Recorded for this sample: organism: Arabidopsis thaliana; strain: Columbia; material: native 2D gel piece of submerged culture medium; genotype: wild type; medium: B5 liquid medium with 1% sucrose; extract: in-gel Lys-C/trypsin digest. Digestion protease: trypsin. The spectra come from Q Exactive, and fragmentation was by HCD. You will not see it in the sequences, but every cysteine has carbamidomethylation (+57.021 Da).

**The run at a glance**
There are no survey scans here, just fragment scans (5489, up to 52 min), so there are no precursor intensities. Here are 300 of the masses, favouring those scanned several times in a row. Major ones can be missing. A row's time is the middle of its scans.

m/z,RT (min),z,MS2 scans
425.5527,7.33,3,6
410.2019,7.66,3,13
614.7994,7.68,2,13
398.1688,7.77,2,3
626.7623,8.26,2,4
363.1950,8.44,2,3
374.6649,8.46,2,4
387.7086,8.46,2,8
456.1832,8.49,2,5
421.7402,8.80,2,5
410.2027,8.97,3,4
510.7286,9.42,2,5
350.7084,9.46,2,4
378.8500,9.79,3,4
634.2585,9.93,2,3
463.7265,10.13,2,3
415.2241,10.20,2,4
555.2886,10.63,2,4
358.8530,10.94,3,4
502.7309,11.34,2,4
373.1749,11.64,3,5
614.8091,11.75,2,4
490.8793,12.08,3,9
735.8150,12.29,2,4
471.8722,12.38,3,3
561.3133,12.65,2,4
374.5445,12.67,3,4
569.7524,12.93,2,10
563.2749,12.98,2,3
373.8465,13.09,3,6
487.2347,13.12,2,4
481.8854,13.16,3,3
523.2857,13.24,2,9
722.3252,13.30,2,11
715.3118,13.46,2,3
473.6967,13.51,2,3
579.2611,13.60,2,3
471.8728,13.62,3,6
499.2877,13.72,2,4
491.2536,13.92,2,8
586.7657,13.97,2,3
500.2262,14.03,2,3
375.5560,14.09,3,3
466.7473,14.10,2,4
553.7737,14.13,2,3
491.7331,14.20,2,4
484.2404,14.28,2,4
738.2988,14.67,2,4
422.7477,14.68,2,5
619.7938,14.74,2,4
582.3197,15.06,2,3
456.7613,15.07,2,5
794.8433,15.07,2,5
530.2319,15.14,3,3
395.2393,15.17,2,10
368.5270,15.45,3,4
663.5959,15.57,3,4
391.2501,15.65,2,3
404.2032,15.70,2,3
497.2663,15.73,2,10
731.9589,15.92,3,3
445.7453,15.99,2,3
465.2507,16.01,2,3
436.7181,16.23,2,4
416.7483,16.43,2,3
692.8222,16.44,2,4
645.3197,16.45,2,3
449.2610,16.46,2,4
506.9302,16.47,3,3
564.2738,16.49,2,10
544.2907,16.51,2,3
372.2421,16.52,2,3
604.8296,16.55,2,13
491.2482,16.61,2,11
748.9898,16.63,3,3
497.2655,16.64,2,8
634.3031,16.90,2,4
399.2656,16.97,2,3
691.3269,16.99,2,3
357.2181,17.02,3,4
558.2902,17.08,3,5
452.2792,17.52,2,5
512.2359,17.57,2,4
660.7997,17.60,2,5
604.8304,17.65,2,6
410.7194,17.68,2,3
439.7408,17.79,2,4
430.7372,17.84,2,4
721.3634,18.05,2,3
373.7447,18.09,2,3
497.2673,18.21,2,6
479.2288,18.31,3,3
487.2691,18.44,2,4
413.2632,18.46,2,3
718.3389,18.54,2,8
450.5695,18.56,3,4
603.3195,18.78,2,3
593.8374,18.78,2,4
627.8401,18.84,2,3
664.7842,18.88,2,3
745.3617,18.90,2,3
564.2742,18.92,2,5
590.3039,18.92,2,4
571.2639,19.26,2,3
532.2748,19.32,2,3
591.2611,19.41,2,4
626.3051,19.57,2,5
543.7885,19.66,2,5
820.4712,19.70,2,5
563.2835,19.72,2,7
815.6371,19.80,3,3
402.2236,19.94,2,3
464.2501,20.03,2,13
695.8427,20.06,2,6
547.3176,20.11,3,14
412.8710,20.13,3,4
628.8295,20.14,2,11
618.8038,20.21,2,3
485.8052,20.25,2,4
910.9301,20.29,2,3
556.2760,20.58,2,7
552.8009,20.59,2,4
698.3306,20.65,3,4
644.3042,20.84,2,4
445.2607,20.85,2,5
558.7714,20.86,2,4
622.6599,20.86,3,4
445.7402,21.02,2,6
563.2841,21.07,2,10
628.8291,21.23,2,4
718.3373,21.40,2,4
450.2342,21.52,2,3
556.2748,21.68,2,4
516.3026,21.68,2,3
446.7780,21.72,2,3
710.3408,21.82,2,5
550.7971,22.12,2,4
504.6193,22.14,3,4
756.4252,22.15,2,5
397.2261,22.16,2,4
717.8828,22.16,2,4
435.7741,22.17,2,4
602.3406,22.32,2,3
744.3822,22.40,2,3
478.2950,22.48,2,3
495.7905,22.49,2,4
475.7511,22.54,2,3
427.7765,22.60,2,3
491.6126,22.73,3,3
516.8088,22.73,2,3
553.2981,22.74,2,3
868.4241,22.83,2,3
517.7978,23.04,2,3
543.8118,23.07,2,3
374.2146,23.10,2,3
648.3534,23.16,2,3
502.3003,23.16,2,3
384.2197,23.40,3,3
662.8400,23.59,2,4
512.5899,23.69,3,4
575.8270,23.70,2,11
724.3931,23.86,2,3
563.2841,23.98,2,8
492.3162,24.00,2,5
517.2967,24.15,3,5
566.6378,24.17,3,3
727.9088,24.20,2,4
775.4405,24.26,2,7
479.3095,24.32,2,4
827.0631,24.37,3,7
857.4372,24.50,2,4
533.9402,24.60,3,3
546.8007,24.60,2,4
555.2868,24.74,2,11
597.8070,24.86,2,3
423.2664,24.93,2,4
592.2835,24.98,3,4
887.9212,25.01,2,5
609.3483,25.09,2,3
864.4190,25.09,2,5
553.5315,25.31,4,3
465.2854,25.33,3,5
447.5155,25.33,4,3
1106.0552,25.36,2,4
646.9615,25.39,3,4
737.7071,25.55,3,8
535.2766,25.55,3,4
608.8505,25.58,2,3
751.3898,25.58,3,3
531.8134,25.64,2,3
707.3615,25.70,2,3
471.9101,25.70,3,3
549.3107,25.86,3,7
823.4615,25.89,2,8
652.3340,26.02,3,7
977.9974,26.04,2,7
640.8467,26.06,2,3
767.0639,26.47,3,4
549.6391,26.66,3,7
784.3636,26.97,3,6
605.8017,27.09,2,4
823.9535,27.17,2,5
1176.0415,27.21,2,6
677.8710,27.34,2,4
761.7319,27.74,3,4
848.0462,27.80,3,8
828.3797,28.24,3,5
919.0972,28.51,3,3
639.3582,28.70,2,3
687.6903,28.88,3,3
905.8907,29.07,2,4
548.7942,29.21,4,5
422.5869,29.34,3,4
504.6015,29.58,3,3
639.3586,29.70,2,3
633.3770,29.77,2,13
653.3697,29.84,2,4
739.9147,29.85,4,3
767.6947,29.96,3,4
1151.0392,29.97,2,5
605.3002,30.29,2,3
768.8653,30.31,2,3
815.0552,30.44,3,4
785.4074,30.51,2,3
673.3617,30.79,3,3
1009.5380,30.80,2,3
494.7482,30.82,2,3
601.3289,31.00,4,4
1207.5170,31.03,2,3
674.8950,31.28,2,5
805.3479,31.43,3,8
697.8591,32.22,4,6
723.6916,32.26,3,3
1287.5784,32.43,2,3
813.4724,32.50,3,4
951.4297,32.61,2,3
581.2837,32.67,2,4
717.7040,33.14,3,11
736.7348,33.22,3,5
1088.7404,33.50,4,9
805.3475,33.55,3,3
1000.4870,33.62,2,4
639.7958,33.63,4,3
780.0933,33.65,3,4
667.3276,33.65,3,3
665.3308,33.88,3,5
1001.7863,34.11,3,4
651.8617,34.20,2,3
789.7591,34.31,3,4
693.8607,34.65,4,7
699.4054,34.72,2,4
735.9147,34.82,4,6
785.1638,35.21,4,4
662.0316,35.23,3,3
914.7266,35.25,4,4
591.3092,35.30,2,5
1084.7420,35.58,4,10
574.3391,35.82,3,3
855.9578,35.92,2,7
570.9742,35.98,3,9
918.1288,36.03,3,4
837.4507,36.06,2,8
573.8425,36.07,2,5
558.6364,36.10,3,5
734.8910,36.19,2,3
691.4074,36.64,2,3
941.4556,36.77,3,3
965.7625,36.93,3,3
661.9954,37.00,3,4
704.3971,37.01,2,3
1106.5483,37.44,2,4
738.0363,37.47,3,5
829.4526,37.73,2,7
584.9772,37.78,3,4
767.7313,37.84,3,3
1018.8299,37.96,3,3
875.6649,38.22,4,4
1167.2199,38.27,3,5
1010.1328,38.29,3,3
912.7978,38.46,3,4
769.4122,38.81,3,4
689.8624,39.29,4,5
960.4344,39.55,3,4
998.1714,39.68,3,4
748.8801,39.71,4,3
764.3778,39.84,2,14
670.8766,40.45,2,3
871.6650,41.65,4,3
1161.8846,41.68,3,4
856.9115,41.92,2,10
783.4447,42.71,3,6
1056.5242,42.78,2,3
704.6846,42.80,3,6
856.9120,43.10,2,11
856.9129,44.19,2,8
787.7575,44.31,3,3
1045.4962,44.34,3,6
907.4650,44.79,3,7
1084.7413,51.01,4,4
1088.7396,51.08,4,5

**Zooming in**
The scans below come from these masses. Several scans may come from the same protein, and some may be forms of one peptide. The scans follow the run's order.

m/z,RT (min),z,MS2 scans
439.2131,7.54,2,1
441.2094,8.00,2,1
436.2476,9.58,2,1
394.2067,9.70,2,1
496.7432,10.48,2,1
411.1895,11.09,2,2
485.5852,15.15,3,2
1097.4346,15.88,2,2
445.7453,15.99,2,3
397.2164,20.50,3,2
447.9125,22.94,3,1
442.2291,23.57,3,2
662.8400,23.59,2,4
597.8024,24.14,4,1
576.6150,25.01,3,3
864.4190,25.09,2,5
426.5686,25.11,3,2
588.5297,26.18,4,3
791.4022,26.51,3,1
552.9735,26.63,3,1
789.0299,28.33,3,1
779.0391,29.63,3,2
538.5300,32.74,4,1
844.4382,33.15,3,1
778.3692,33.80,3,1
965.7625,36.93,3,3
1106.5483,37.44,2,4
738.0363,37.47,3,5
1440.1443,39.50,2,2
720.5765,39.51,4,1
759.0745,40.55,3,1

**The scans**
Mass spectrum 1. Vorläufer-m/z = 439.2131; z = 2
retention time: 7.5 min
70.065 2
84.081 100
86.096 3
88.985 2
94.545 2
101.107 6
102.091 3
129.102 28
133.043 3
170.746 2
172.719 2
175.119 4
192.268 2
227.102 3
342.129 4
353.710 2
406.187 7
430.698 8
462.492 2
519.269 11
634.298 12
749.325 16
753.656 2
Best match: KDDICAR
Match probability: 99%
Peak identities:
y1	175.119
y3	406.187
y4	519.269
y5	634.298
y6	749.325
b2-NH3	227.102
b3-NH3	342.129
a1	101.107
prec-NH3^2+	430.698
immonium K-NH3	84.081
immonium L/I	86.096
immonium C(cam)	133.043

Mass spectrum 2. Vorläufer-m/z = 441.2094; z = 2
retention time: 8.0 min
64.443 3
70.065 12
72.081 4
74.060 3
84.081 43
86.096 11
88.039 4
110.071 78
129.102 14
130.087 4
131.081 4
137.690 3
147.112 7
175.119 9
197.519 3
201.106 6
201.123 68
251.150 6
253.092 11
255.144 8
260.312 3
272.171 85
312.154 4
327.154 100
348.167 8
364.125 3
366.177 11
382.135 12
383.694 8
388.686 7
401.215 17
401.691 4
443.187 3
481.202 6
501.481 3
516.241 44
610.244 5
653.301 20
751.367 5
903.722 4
Best match: DIHDEPR
Match probability: 99%
Peak identities:
y1	175.119
y2	272.171
y3	401.215
y4	516.241
y5	653.301
y5^2+	327.154
y6^2+	383.694
b3	366.177
b4	481.202
b5	610.244
y2-NH3	255.144
b3-H2O	348.167
a1	88.039
a2	201.123
int. IH	251.150
int. HD	253.092
int. HDE-H2O	364.125
int. HDE	382.135
immonium P	70.065
immonium L/I	86.096
immonium H	110.071

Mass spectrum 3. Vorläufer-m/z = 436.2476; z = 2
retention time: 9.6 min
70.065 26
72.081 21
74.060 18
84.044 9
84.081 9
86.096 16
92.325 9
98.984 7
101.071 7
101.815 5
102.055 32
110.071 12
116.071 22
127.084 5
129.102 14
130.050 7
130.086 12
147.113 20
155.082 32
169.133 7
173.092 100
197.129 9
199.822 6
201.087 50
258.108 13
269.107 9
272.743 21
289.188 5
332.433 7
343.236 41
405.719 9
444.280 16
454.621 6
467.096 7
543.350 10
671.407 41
Best match: AEGAVTPVK
Match probability: 99%
Peak identities:
y1	147.113
y3	343.236
y4	444.280
y5	543.350
y7	671.407
b2	201.087
b3	258.108
y1-H2O	129.102
y1-NH3	130.086
a2	173.092
int. PV-CO	169.133
int. PV	197.129
immonium P	70.065
immonium V	72.081
immonium T	74.060
immonium E-H2O	84.044
immonium K-NH3	84.081
immonium E	102.055

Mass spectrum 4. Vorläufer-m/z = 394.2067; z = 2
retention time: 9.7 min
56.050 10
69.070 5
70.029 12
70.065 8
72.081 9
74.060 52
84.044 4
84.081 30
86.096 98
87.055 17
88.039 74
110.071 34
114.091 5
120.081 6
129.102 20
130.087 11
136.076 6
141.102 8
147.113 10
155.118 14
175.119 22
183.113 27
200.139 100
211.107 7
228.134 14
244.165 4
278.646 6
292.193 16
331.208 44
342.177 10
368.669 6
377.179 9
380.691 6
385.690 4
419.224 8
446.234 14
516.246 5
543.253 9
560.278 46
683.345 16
Best match: NLNDGVR
Match probability: 98%
Peak identities:
y1	175.119
y3	331.208
y4	446.234
y5	560.278
b2	228.134
b3	342.177
y5-NH3	543.253
b2-NH3	211.107
a1	87.055
a2	200.139
prec-NH3^2+	385.690
immonium V	72.081
immonium L/I	86.096
immonium D	88.039

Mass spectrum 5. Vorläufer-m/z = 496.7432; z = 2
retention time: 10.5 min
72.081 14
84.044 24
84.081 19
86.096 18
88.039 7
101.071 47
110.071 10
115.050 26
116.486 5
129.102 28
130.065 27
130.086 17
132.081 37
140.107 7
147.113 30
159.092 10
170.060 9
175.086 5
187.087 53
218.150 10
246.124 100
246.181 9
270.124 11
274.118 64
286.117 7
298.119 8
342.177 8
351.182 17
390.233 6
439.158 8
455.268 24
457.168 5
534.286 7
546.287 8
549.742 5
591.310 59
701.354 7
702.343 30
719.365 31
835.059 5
Best match: SWQGGSGSVK
Match probability: 99%
Peak identities:
y1	147.113
y2	246.181
y4	390.233
y6	534.286
y7	591.310
y8	719.365
b2	274.118
y1-H2O	129.102
y1-NH3	130.086
y8-H2O	701.354
y8-NH3	702.343
y8-H2O^2+	351.182
a2	246.124
int. GG	115.050
immonium V	72.081
immonium Q-NH3	84.044
immonium K-NH3	84.081
immonium Q	101.071
immonium W	159.092

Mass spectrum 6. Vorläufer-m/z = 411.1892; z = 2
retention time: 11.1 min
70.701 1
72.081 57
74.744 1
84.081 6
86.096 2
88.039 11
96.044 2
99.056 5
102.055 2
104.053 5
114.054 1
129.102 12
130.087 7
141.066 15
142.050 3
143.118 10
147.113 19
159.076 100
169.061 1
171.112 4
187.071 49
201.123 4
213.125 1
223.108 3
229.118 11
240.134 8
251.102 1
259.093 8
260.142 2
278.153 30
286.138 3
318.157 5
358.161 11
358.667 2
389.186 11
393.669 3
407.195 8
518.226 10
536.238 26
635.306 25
Best match: DAVEEMK
Match probability: 99%
Peak identities:
y1	147.113
y2	278.153
y3	407.195
y4	536.238
y5	635.306
y5^2+	318.157
b2	187.071
b3	286.138
y1-H2O	129.102
y1-NH3	130.087
y2-H2O	260.142
y3-H2O	389.186
y4-H2O	518.226
b2-H2O	169.061
a1	88.039
a2	159.076
int. AV-CO	143.118
int. AV	171.112
int. VE-CO	201.123
int. VE	229.118
int. EE	259.093
int. VEE	358.161
immonium V	72.081
immonium K-NH3	84.081
immonium E	102.055
immonium M	104.053

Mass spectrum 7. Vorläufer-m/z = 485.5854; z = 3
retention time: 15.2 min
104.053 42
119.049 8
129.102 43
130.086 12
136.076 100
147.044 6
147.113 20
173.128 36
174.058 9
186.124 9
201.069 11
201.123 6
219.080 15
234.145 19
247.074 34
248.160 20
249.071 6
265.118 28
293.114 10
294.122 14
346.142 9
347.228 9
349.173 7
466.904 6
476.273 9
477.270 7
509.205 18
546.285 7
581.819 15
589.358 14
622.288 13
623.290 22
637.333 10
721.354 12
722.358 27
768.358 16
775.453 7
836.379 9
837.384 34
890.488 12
Best match: YESGKDSVLEVTK
Match probability: 99%
Peak identities:
y1	147.113
y2	248.160
y3	347.228
y4	476.273
y5	589.358
y7	775.453
y8	890.488
y11^2+	581.819
b2	293.114
y1-H2O	129.102
y1-NH3	130.086
y12-H2O^2+	637.333
a2	265.118
immonium Y	136.076
Likely also present: MDVLCDSK, 2+, precursor 484.22. Ions: y2 234.145, b2 247.074, b3 346.142, y3 349.173, y4 509.205, y5 622.288, y6 721.354, y7 836.379

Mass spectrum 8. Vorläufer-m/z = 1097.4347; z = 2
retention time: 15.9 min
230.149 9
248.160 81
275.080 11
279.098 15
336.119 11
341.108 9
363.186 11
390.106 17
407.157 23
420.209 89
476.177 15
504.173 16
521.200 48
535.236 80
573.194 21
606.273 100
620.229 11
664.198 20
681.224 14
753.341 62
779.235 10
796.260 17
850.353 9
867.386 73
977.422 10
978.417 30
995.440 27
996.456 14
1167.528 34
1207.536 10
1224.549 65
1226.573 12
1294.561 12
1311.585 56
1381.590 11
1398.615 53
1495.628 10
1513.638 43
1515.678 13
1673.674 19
Best match: AGYDNCDSSGATQNFADGDTK
Match probability: 99%
Peak identities:
y2	248.160
y3	363.186
y4	420.209
y5	535.236
y6	606.273
y7	753.341
y8	867.386
y9	995.440
y11	1167.528
y12	1224.549
y13	1311.585
y14	1398.615
y15	1513.638
y16	1673.674
b4	407.157
b5	521.200
b6	681.224
b7	796.260
y2-H2O	230.149
y8-NH3	850.353
y9-H2O	977.422
y9-NH3	978.417
y13-NH3	1294.561
y14-NH3	1381.590
y15-H2O	1495.628
b5-NH3	504.173
b6-NH3	664.198
b7-NH3	779.235
int. NC	275.080
int. YD	279.098
int. GYD	336.119
int. DNC	390.106

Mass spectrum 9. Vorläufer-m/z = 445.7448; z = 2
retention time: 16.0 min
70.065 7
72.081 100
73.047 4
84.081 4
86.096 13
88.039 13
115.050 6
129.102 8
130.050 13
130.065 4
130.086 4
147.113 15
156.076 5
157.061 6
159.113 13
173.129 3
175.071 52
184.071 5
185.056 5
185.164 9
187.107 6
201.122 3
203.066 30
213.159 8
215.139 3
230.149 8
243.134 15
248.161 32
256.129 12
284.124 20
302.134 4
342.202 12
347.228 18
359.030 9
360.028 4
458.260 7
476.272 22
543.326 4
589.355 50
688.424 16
Relative to scan 7, this peptide measures about 564.26 Da lighter. The peaks in common include that scan's y1, y2, y3, y4 and y5.
Best match: DSVLEVTK
Match probability: 99%
Peak identities:
y1	147.113
y2	248.161
y3	347.228
y4	476.272
y5	589.355
y6	688.424
b2	203.066
b3	302.134
y1-H2O	129.102
y1-NH3	130.086
y2-H2O	230.149
y4-H2O	458.260
b2-H2O	185.056
b3-H2O	284.124
a1	88.039
a2	175.071
int. SV-CO	159.113
int. VT-CO	173.129
int. VL-CO	185.164
int. SV	187.107
int. VT	201.122
int. VL	213.159
int. LE-CO	215.139
int. LE	243.134
int. VLE	342.202
immonium V	72.081
immonium K-NH3	84.081
immonium L/I	86.096

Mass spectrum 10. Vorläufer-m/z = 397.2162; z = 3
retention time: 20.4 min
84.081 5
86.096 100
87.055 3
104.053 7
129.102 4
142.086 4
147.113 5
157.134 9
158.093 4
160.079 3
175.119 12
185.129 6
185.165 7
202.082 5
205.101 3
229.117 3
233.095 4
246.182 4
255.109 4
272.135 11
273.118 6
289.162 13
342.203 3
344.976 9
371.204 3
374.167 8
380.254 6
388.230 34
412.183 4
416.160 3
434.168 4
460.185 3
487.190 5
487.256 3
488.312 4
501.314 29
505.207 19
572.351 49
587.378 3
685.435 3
Best match: MTSNALALVNR
Match probability: 99%
Peak identities:
y1	175.119
y2	289.162
y3	388.230
y4	501.314
y5	572.351
y6	685.435
b2	233.095
b4	434.168
b5	505.207
y1-NH3	158.093
y2-NH3	272.135
y3-NH3	371.204
b4-H2O	416.160
a2	205.101
int. AL-CO	157.134
int. AL	185.129
int. SN	202.082
int. SNA-H2O	255.109
int. SNA	273.118
int. TSNA	374.167
immonium L/I	86.096
immonium N	87.055
immonium M	104.053

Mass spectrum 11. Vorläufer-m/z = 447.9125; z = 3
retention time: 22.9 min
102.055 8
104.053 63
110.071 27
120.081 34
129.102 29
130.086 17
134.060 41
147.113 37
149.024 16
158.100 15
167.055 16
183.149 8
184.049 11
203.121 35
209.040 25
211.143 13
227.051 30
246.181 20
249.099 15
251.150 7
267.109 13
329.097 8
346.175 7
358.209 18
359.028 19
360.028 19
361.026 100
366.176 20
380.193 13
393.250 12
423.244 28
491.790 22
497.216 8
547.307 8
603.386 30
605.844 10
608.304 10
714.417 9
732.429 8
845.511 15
Best match: MVEHLEPLFVK
Match probability: 99%
Peak identities:
y1	147.113
y2	246.181
y3	393.250
y5	603.386
y6	732.429
y7	845.511
y8^2+	491.790
y10^2+	605.844
b4	497.216
y1-H2O	129.102
y1-NH3	130.086
y6-H2O	714.417
y9-H2O^2+	547.307
a2	203.121
int. PL-CO	183.149
int. PL	211.143
int. EH-H2O	249.099
int. HL	251.150
int. EH	267.109
int. PLF	358.209
int. VEH	366.176
int. EHL	380.193
immonium E	102.055
immonium M	104.053
immonium H	110.071
immonium F	120.081

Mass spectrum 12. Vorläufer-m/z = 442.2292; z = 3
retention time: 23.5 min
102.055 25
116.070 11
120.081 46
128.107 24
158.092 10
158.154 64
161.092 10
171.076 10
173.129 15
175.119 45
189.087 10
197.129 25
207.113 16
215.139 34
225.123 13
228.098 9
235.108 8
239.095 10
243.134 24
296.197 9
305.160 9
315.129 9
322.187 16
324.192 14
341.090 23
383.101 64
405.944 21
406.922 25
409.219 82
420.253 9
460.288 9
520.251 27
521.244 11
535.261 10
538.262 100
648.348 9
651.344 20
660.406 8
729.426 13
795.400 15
Best match: ELVSTGSLESFR
Match probability: 99%
Peak identities:
y1	175.119
y2	322.187
y3	409.219
y4	538.262
y5	651.344
y7	795.400
b2	243.134
y1-NH3	158.092
y2-NH3	305.160
y4-H2O	520.251
b2-H2O	225.123
b3-H2O	324.192
a1	102.055
a2	215.139
int. ST-CO	161.092
int. ST-H2O	171.076
int. ST	189.087
int. SF-CO	207.113
int. SF	235.108
immonium F	120.081

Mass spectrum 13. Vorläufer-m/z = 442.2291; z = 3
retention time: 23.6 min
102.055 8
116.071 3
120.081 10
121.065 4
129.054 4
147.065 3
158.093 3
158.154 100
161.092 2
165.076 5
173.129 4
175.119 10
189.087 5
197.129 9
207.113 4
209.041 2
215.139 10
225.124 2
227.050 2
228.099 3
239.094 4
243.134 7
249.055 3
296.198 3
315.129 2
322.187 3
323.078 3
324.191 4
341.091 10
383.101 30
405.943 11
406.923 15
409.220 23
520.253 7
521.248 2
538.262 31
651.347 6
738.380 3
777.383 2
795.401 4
Same precursor as scan 12 and at about the same time. The peaks in common include that scan's b2, y1, y2, y3, y4, y5 and y7.
Best match: ELVSTGSLESFR
Match probability: 99%
Peak identities:
y1	175.119
y2	322.187
y3	409.220
y4	538.262
y5	651.347
y6	738.380
y7	795.401
b2	243.134
y1-NH3	158.093
y4-H2O	520.253
y7-H2O	777.383
b2-H2O	225.124
b3-H2O	324.191
a1	102.055
a2	215.139
immonium F	120.081

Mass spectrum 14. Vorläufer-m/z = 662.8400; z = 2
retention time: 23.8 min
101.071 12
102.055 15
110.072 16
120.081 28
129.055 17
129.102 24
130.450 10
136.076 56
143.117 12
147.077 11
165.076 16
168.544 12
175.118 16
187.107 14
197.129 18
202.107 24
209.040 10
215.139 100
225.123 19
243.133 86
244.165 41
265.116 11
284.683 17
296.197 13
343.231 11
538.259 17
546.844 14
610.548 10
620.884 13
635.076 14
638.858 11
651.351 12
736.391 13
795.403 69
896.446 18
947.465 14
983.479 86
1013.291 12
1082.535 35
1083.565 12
The same neutral mass as scan 13, at another charge and at about the same time. Recurring here: that scan's b2, y1, y4, y5 and y7.
Best match: ELVSTGSLESFR
Match probability: 99%
Peak identities:
y1	175.118
y4	538.259
y5	651.351
y7	795.403
y8	896.446
y9	983.479
y10	1082.535
b2	243.133
b2-H2O	225.123
a1	102.055
a2	215.139
int. VS	187.107
immonium F	120.081

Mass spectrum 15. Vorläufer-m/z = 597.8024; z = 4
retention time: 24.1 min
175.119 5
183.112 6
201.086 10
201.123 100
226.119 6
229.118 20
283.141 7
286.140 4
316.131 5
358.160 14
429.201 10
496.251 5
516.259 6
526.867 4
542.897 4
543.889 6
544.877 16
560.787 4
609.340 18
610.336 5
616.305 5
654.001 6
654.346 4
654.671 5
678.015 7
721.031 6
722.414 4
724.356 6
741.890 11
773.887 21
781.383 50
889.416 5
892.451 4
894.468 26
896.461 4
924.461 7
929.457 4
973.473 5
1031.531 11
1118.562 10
Best match: DIEALGDKPAM[+15.9949]ISHIGDISYAR
Match probability: 99%
Peak identities:
y1	175.119
y4	496.251
y5	609.340
y6	724.356
y7	781.383
y8	894.468
y9	1031.531
y9^2+	516.259
y10	1118.562
y14^2+	773.887
y17^3+	616.305
y18^3+	654.001
b2	229.118
b3	358.160
b4	429.201
y14-CH4SO^2+	741.890
a2	201.123
int. EA	201.086
int. LGD	286.140
int. PAM[+15.9949]	316.131

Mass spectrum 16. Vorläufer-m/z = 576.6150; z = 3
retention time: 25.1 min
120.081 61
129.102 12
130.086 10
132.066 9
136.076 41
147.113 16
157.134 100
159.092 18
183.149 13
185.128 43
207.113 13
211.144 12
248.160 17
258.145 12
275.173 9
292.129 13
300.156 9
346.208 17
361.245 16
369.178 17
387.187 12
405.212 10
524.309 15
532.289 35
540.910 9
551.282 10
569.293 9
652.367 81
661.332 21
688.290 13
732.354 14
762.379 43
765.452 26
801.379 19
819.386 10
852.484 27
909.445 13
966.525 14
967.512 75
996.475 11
Best match: IPPSSSYSFTEWAQK
Match probability: 99%
Peak identities:
y1	147.113
y2	275.173
y3	346.208
y4	532.289
y5	661.332
y6	762.379
y7	909.445
y8	996.475
b2	211.144
b6	569.293
b7	732.354
b8	819.386
y1-H2O	129.102
y1-NH3	130.086
y2-NH3	258.145
b6-H2O	551.282
b8-H2O	801.379
a2	183.149
int. PPSS	369.178
immonium F	120.081
immonium Y	136.076
immonium W	159.092

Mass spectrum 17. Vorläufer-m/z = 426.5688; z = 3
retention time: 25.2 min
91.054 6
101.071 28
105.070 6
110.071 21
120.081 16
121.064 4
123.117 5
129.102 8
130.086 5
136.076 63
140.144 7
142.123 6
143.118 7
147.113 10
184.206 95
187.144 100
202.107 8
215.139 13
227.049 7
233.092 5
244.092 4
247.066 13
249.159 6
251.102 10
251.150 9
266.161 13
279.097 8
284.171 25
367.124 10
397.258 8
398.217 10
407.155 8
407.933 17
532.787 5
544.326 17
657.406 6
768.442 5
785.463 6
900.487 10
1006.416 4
Best match: TLYDQIFIHK
Match probability: 99%
Peak identities:
y1	147.113
y2	284.171
y3	397.258
y4	544.326
y5	657.406
y6	785.463
y7	900.487
b2	215.139
y1-H2O	129.102
y1-NH3	130.086
y2-H2O	266.161
y6-NH3	768.442
a2	187.144
int. DQ	244.092
int. YD-CO	251.102
int. IH	251.150
int. YD	279.097
int. FIH	398.217
int. YDQ	407.155
immonium Q	101.071
immonium H	110.071
immonium F	120.081
immonium Y	136.076

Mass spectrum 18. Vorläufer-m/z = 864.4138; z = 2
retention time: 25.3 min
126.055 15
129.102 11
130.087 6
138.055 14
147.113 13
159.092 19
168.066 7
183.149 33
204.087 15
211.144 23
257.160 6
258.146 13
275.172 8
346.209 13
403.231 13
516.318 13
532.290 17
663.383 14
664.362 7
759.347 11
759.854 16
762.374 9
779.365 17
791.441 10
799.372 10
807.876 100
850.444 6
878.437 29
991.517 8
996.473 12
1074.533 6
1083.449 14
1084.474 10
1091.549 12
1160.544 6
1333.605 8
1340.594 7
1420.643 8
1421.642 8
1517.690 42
The same neutral mass as scan 16, in a different charge state and at about the same time. The peaks in common include that scan's b2, y1, y2, y3, y4, y6 and y8.
Best match: IPPSSSYSFTEWAQK
Match probability: 99%
Peak identities:
y1	147.113
y2	275.172
y3	346.209
y4	532.290
y6	762.374
y8	996.473
y11	1333.605
y12	1420.643
y13	1517.690
y13^2+	759.347
y14^2+	807.876
b2	211.144
y1-H2O	129.102
y1-NH3	130.087
y2-H2O	257.160
y2-NH3	258.146
a2	183.149
immonium W	159.092
y13^2+ M+1	759.854
y12 M+1	1421.642

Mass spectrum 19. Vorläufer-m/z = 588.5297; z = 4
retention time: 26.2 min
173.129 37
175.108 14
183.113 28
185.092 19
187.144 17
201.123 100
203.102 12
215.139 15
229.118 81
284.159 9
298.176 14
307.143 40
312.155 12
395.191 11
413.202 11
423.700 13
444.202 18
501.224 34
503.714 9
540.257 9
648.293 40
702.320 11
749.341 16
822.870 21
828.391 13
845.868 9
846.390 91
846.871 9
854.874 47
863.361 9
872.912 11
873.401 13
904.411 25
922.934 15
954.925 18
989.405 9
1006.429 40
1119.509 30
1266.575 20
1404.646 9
Best match: IDLTTVGTM[+15.9949]HFLCPTFGHCK
Match probability: 99%
Peak identities:
y2	307.143
y3	444.202
y4	501.224
y5	648.293
y6	749.341
y7	846.390
y7^2+	423.700
y8	1006.429
y8^2+	503.714
y9	1119.509
y10	1266.575
y11^2+	702.320
y14^2+	854.874
y15^2+	904.411
y16^2+	954.925
b2	229.118
y8-NH3	989.405
y14-CH4SO^2+	822.870
y14-H2O^2+	845.868
y16-CH4SO^2+	922.934
a2	201.123
int. TT-CO	175.108
int. TT-H2O	185.092
int. LT-CO	187.144
int. TT	203.102
int. LT	215.139
int. PTFGH	540.257

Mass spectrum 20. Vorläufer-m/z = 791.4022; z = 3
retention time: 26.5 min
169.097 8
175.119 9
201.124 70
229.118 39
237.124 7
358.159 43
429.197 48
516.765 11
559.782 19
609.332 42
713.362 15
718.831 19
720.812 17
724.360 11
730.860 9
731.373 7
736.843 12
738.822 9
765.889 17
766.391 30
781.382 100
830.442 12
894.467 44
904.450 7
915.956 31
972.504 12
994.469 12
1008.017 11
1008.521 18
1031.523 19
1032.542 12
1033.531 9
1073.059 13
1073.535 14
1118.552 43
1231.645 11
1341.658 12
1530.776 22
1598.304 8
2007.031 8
Relative to scan 15, this peptide measures about 16.00 Da lighter. Recurring here: that scan's b4, y1, y5, y6, y7, y8, y9 and y10. Shifted by that mass, divided by the ion's charge: that scan's y14^2+ to 765.889.
Best match: DIEALGDKPAMISHIGDISYAR
Match probability: 99%
Peak identities:
y1	175.119
y5	609.332
y6	724.360
y7	781.382
y8	894.467
y9	1031.523
y10	1118.552
y10^2+	559.782
y11	1231.645
y14	1530.776
y14^2+	765.889
y17^2+	915.956
y18^2+	972.504
y19^2+	1008.017
b2	229.118
b3	358.159
b4	429.197
b13	1341.658
b14-H2O^2+	730.860
a2	201.124
int. PA	169.097
y14^2+ M+1	766.391
y19^2+ M+1	1008.521

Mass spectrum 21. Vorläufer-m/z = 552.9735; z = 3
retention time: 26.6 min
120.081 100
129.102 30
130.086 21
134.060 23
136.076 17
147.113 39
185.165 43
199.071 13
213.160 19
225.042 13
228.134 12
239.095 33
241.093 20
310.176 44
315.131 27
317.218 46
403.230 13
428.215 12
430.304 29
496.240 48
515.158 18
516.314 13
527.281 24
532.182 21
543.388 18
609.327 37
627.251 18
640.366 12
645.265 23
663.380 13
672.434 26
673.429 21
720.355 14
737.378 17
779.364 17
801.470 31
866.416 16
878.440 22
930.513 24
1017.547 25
Best match: VIAENLSEEEIIGLK
Match probability: 99%
Peak identities:
y1	147.113
y3	317.218
y4	430.304
y5	543.388
y6	672.434
y7	801.470
y8	930.513
y9	1017.547
b2	213.160
b5	527.281
b6	640.366
y1-H2O	129.102
y1-NH3	130.086
a2	185.165
int. AEN	315.131
int. IAEN	428.215

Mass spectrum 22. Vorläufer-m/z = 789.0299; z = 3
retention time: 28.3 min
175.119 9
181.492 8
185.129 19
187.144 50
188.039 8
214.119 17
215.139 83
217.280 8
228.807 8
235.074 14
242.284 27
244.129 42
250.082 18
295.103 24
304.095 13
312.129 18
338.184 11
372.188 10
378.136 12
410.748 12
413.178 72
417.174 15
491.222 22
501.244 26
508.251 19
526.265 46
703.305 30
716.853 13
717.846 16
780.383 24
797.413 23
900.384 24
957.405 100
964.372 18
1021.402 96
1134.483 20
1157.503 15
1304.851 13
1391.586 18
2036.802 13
Best match: AIADNVNVLSM[+15.9949]SLGGGM[+15.9949]SDYYR
Match probability: 90%
Peak identities:
y1	175.119
y2	338.184
y3	501.244
y5	703.305
y8	964.372
y9	1021.402
y10	1134.483
b2	185.129
b8	797.413
y8-CH4SO	900.384
y9-CH4SO	957.405
y13-CH4SO	1391.586
b8-NH3	780.383

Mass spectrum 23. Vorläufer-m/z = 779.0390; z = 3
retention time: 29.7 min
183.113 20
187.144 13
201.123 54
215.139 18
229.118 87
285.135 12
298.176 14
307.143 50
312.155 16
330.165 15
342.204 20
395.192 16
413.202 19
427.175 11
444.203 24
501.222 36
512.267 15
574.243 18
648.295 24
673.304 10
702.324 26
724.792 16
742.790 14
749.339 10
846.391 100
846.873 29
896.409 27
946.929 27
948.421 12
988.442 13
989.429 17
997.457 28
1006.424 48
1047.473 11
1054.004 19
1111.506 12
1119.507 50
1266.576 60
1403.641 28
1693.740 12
Relative to scan 19, this peptide measures about 15.99 Da lighter. Shared peaks include that scan's y4, y5, y6, y7, y8, y9, y10 and y11^2+. Shifted by that mass, divided by the ion's charge: that scan's y14^2+ to 846.873, y15^2+ to 896.409, y16^2+ to 946.929.
Best match: IDLTTVGTMHFLCPTFGHCK
Match probability: 99%
Peak identities:
y2	307.143
y3	444.203
y4	501.222
y5	648.295
y6	749.339
y7	846.391
y8	1006.424
y9	1119.507
y10	1266.576
y11	1403.641
y11^2+	702.324
y14^2+	846.873
y15^2+	896.409
y16^2+	946.929
y17^2+	997.457
y18^2+	1054.004
y19^2+	1111.506
b2	229.118
b3	342.204
y3-NH3	427.175
y17-H2O^2+	988.442
a2	201.123
int. LT-CO	187.144
int. LT	215.139
int. HF	285.135
int. DLT-H2O	312.155
int. DLT	330.165

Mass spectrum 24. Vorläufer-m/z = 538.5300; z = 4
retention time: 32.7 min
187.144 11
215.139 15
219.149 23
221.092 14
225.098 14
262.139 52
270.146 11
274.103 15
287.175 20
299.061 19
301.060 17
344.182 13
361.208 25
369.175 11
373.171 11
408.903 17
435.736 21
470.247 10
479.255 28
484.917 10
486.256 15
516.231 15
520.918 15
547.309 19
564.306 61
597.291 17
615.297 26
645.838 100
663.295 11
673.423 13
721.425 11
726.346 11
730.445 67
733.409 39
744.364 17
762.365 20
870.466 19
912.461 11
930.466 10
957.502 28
Best match: VGDTLEFVYGLSHSVSVVDK
Match probability: 99%
Peak identities:
y2	262.139
y3	361.208
y5	547.309
y7	733.409
y8	870.466
y8^2+	435.736
y9	957.502
y9^2+	479.255
y11^2+	564.306
y12^2+	645.838
b4	373.171
b5	486.256
b6	615.297
b7	762.365
y3-NH3	344.182
y9-H2O^2+	470.247
b6-H2O	597.291
int. TL-CO	187.144
int. TL	215.139
int. YG	221.092
int. SH	225.098
int. GDT	274.103

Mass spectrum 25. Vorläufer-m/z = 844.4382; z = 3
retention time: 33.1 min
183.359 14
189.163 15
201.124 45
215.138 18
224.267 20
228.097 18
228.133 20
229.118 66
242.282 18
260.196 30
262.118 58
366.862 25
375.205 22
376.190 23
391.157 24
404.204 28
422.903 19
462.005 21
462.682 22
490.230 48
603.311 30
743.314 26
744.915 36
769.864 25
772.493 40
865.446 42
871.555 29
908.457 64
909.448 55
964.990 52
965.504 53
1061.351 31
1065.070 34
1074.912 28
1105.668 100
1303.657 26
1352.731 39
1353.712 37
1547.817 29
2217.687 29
Best match: VEFNIISGTSMSCPHVSGLAALLK
Match probability: 90%
Peak identities:
y2	260.196
y8	772.493
y9	871.555
y11	1105.668
y13	1352.731
y18^2+	908.457
y19^2+	964.990
b2	229.118
b3	376.190
b4	490.230
b5	603.311
a2	201.124
int. NI	228.133
int. FN	262.118
int. EFN	391.157

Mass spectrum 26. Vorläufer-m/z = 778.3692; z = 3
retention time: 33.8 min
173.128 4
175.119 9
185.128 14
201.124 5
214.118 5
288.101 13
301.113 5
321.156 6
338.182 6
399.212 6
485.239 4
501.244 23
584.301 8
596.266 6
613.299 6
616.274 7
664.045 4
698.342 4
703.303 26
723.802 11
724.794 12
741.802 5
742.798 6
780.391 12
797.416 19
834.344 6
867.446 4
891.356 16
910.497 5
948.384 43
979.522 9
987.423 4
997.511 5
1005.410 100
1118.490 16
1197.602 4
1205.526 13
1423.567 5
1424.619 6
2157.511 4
Relative to scan 22, the neutral mass is about 31.98 Da lighter. Shared peaks include that scan's b2, b8, y1, y2, y3 and y5.
Best match: AIADNVNVLSMSLGGGMSDYYR
Match probability: 99%
Peak identities:
y1	175.119
y2	338.182
y3	501.244
y4	616.274
y5	703.303
y6	834.344
y7	891.356
y8	948.384
y9	1005.410
y10	1118.490
y11	1205.526
b2	185.128
b5	485.239
b6	584.301
b7	698.342
b8	797.416
b9	910.497
y2-NH3	321.156
b8-NH3	780.391
b10-H2O	979.522
b12-H2O	1197.602
int. LS-CO	173.128
int. LS	201.124
int. NV	214.118
int. ADN	301.113

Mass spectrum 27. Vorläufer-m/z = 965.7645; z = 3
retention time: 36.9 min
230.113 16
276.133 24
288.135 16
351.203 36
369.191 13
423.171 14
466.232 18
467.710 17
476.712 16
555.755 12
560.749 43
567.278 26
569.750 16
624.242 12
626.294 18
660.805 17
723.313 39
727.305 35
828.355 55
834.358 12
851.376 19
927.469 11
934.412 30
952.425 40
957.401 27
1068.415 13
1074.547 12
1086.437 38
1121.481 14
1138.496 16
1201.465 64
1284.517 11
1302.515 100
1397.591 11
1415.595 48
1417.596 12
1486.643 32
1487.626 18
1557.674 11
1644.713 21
Best match: FQM[+15.9949]SNVQTWLSAALTDEETCTDGFK
Match probability: 99%
Peak identities:
y3	351.203
y4	466.232
y5	567.278
y6	727.305
y7	828.355
y8	957.401
y9	1086.437
y10	1201.465
y11	1302.515
y12	1415.595
y13	1486.643
y14	1557.674
y15	1644.713
b2	276.133
b3	423.171
b5	624.242
b6	723.313
b7	851.376
b8	952.425
b9	1138.496
y9-H2O	1068.415
y11-H2O	1284.517
y12-H2O	1397.591
b7-NH3	834.358
b8-H2O	934.412
b9-NH3	1121.481
int. QT	230.113
int. TW	288.135

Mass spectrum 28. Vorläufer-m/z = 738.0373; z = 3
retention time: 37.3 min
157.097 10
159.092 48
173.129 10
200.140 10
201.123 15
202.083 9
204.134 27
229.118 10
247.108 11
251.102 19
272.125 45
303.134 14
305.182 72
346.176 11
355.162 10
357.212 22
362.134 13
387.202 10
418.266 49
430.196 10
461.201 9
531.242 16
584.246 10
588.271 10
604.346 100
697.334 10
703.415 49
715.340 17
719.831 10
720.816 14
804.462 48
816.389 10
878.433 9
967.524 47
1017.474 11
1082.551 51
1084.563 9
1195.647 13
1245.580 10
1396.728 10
Best match: VGDISGWTSNLDYTVWLTGK
Match probability: 99%
Peak identities:
y2	204.134
y3	305.182
y4	418.266
y5	604.346
y6	703.415
y7	804.462
y8	967.524
y9	1082.551
y10	1195.647
b2	157.097
b3	272.125
b7	715.340
b8	816.389
b10	1017.474
b12	1245.580
y4-NH3^2+	201.123
b7-H2O	697.334
int. SN	202.083
int. DI	229.118
int. TVW	387.202
int. SNLD	430.196
immonium W	159.092

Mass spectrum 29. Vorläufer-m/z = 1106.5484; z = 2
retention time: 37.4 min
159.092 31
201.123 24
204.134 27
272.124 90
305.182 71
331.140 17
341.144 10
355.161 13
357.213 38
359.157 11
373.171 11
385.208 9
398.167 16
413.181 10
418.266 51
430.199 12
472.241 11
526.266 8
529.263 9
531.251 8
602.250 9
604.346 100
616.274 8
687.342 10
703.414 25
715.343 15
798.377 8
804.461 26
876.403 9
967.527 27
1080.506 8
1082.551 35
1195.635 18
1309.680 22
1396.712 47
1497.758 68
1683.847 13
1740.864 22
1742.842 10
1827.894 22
Same neutral mass as scan 28, in a different charge state and at about the same time. Recurring here: that scan's y3, y4, y5, y6, y7, y8, y9 and y10.
Best match: VGDISGWTSNLDYTVWLTGK
Match probability: 99%
Peak identities:
y2	204.134
y3	305.182
y4	418.266
y5	604.346
y6	703.414
y7	804.461
y8	967.527
y9	1082.551
y10	1195.635
y11	1309.680
y12	1396.712
y13	1497.758
y14	1683.847
y15	1740.864
y16	1827.894
b3	272.124
b4	385.208
b5	472.241
b6	529.263
b7	715.343
b8-H2O	798.377
a4	357.213
a7	687.342
int. IS	201.123
int. SGW	331.140
int. GDIS	373.171
immonium W	159.092

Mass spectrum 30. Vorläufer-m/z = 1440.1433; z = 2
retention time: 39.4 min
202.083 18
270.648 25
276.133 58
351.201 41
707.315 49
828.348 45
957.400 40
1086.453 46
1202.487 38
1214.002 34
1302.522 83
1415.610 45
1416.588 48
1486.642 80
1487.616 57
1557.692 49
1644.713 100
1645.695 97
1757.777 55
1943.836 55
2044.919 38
Compared with scan 27, this peptide measures about 16.00 Da lighter. Shared peaks include scan 27's y7, y8, y9, y11, y12, y13, y14 and y15. Shifted by that mass: that scan's b6 to 707.315.
Best match: FQMSNVQTWLSAALTDEETCTDGFK
Match probability: 99%
Peak identities:
y3	351.201
y7	828.348
y8	957.400
y9	1086.453
y11	1302.522
y12	1415.610
y13	1486.642
y14	1557.692
y15	1644.713
y16	1757.777
y17	1943.836
y18	2044.919
b2	276.133
b6	707.315
int. SN	202.083

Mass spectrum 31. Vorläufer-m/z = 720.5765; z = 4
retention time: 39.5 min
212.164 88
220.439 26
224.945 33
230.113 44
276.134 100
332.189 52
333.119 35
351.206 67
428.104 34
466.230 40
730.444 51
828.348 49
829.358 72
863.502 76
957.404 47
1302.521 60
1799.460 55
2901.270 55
The same neutral mass as scan 30, in a different charge state and at about the same time. Recurring here: that scan's b2, y3, y7, y8 and y11.
Best match: FQMSNVQTWLSAALTDEETCTDGFK
Match probability: 90%
Peak identities:
y3	351.206
y4	466.230
y7	828.348
y8	957.404
y11	1302.521
b2	276.134
int. SAA	230.113

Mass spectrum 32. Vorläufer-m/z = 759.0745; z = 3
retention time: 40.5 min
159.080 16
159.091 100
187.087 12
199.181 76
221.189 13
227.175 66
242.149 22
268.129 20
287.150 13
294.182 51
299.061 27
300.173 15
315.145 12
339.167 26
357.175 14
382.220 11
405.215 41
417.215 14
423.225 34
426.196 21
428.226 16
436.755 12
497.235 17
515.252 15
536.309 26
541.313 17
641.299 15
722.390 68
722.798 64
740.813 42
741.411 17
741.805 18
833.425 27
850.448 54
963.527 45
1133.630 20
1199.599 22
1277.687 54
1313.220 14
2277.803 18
Best match: IIAPTSASAWGSGLLQWIEFK
Match probability: 99%
Peak identities:
y2	294.182
y3	423.225
y4	536.309
y5	722.390
y6	850.448
y7	963.527
y9	1133.630
y11	1277.687
b2	227.175
b8	741.411
b13	1199.599
y3-H2O	405.215
y6-NH3	833.425
y6-NH3^2+	417.215
a2	199.181
int. LQ	242.149
int. QW-CO	287.150
int. WI	300.173
int. QW	315.145
int. APTS	357.175
int. LQW	428.226
int. LLQW	541.313
immonium W	159.091

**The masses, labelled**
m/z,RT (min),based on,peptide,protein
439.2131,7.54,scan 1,KDDICAR,hypothetical protein (A0A654EDD7)
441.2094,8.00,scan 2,DIHDEPR,hypothetical protein (A0A654EDD7)
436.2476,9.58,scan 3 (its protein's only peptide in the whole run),AEGAVTPVK,Cysteine proteinase (A0A178VUF9) (rests on one peptide)
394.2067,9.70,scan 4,NLNDGVR,PAP2
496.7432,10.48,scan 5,SWQGGSGSVK,hypothetical protein (A0A178ULF7)
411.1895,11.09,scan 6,DAVEEMK,hypothetical protein (A0A654EDD7)
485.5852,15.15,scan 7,YESGKDSVLEVTK,ENODL14
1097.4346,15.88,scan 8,AGYDNCDSSGATQNFADGDTK,UCC3
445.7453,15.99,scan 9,DSVLEVTK,ENODL14
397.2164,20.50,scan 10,MTSNALALVNR,hypothetical protein (A0A654EDD7)
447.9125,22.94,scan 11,MVEHLEPLFVK,PAP2
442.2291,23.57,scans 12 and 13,ELVSTGSLESFR,hypothetical protein (A0A654EDD7)
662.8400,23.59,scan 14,ELVSTGSLESFR,hypothetical protein (A0A654EDD7)
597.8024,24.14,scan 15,DIEALGDKPAM[+15.9949]ISHIGDISYAR,PAP2
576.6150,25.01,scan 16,IPPSSSYSFTEWAQK,ENODL14
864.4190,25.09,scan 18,IPPSSSYSFTEWAQK,ENODL14
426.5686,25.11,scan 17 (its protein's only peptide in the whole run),TLYDQIFIHK,Glycoside hydrolase family 19 catalytic domain-containing protein (A0A654FL20) (rests on one peptide)
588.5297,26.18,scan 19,IDLTTVGTM[+15.9949]HFLCPTFGHCK,UCC3
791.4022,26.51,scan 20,DIEALGDKPAMISHIGDISYAR,PAP2
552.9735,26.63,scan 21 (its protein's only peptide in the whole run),VIAENLSEEEIIGLK,CPK3 (rests on one peptide)
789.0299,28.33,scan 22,AIADNVNVLSM[+15.9949]SLGGGM[+15.9949]SDYYR,SBT1.7
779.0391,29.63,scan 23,IDLTTVGTMHFLCPTFGHCK,UCC3
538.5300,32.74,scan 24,VGDTLEFVYGLSHSVSVVDK,UCC3
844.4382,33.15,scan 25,VEFNIISGTSMSCPHVSGLAALLK,SBT1.7
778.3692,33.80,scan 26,AIADNVNVLSMSLGGGMSDYYR,SBT1.7
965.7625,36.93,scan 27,FQM[+15.9949]SNVQTWLSAALTDEETCTDGFK,hypothetical protein (A0A654EDD7)
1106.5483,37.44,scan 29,VGDISGWTSNLDYTVWLTGK,UCC3
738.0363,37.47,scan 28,VGDISGWTSNLDYTVWLTGK,UCC3
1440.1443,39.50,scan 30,FQMSNVQTWLSAALTDEETCTDGFK,hypothetical protein (A0A654EDD7)
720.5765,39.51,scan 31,FQMSNVQTWLSAALTDEETCTDGFK,hypothetical protein (A0A654EDD7)
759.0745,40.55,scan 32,IIAPTSASAWGSGLLQWIEFK,hypothetical protein (A0A178ULF7)

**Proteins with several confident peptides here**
- Scans 1, 2, 6, 10, 12, 13, 14, 27, 30 and 31: 6 peptides of hypothetical protein (At1g23205, A0A654EDD7, Arabidopsis thaliana). These scans cover residues 117-123, 131-181 and 188-198 of its 205 residues.
- Scans 4, 11, 15 and 20: 3 peptides of Probable inactive purple acid phosphatase 2 (PAP2, Q9LMG7, Arabidopsis thaliana). These scans cover residues 222-228, 290-311 and 463-473 of its 656 residues.
- Scans 5 and 32: 2 peptides of hypothetical protein (AXX17_At5g14140, A0A178ULF7, Arabidopsis thaliana). These scans cover residues 117-137 and 303-312 of its 435 residues.
- Scans 7, 9, 16 and 18: 3 peptides of Early nodulin-like protein 14 (ENODL14, Q9SK27, Arabidopsis thaliana). These scans cover residues 42-56 and 69-81 of its 182 residues.
- Scans 8, 19, 23, 24, 28 and 29: 4 peptides of Uclacyanin-3 (UCC3, Q96316, Arabidopsis thaliana). These scans cover residues 26-45 and 49-109 of its 222 residues.
- Scans 22, 25 and 26: 2 peptides of Subtilisin-like protease SBT1.7 (SBT1.7, O65351, Arabidopsis thaliana). These scans cover residues 270-291 and 533-556 of its 757 residues.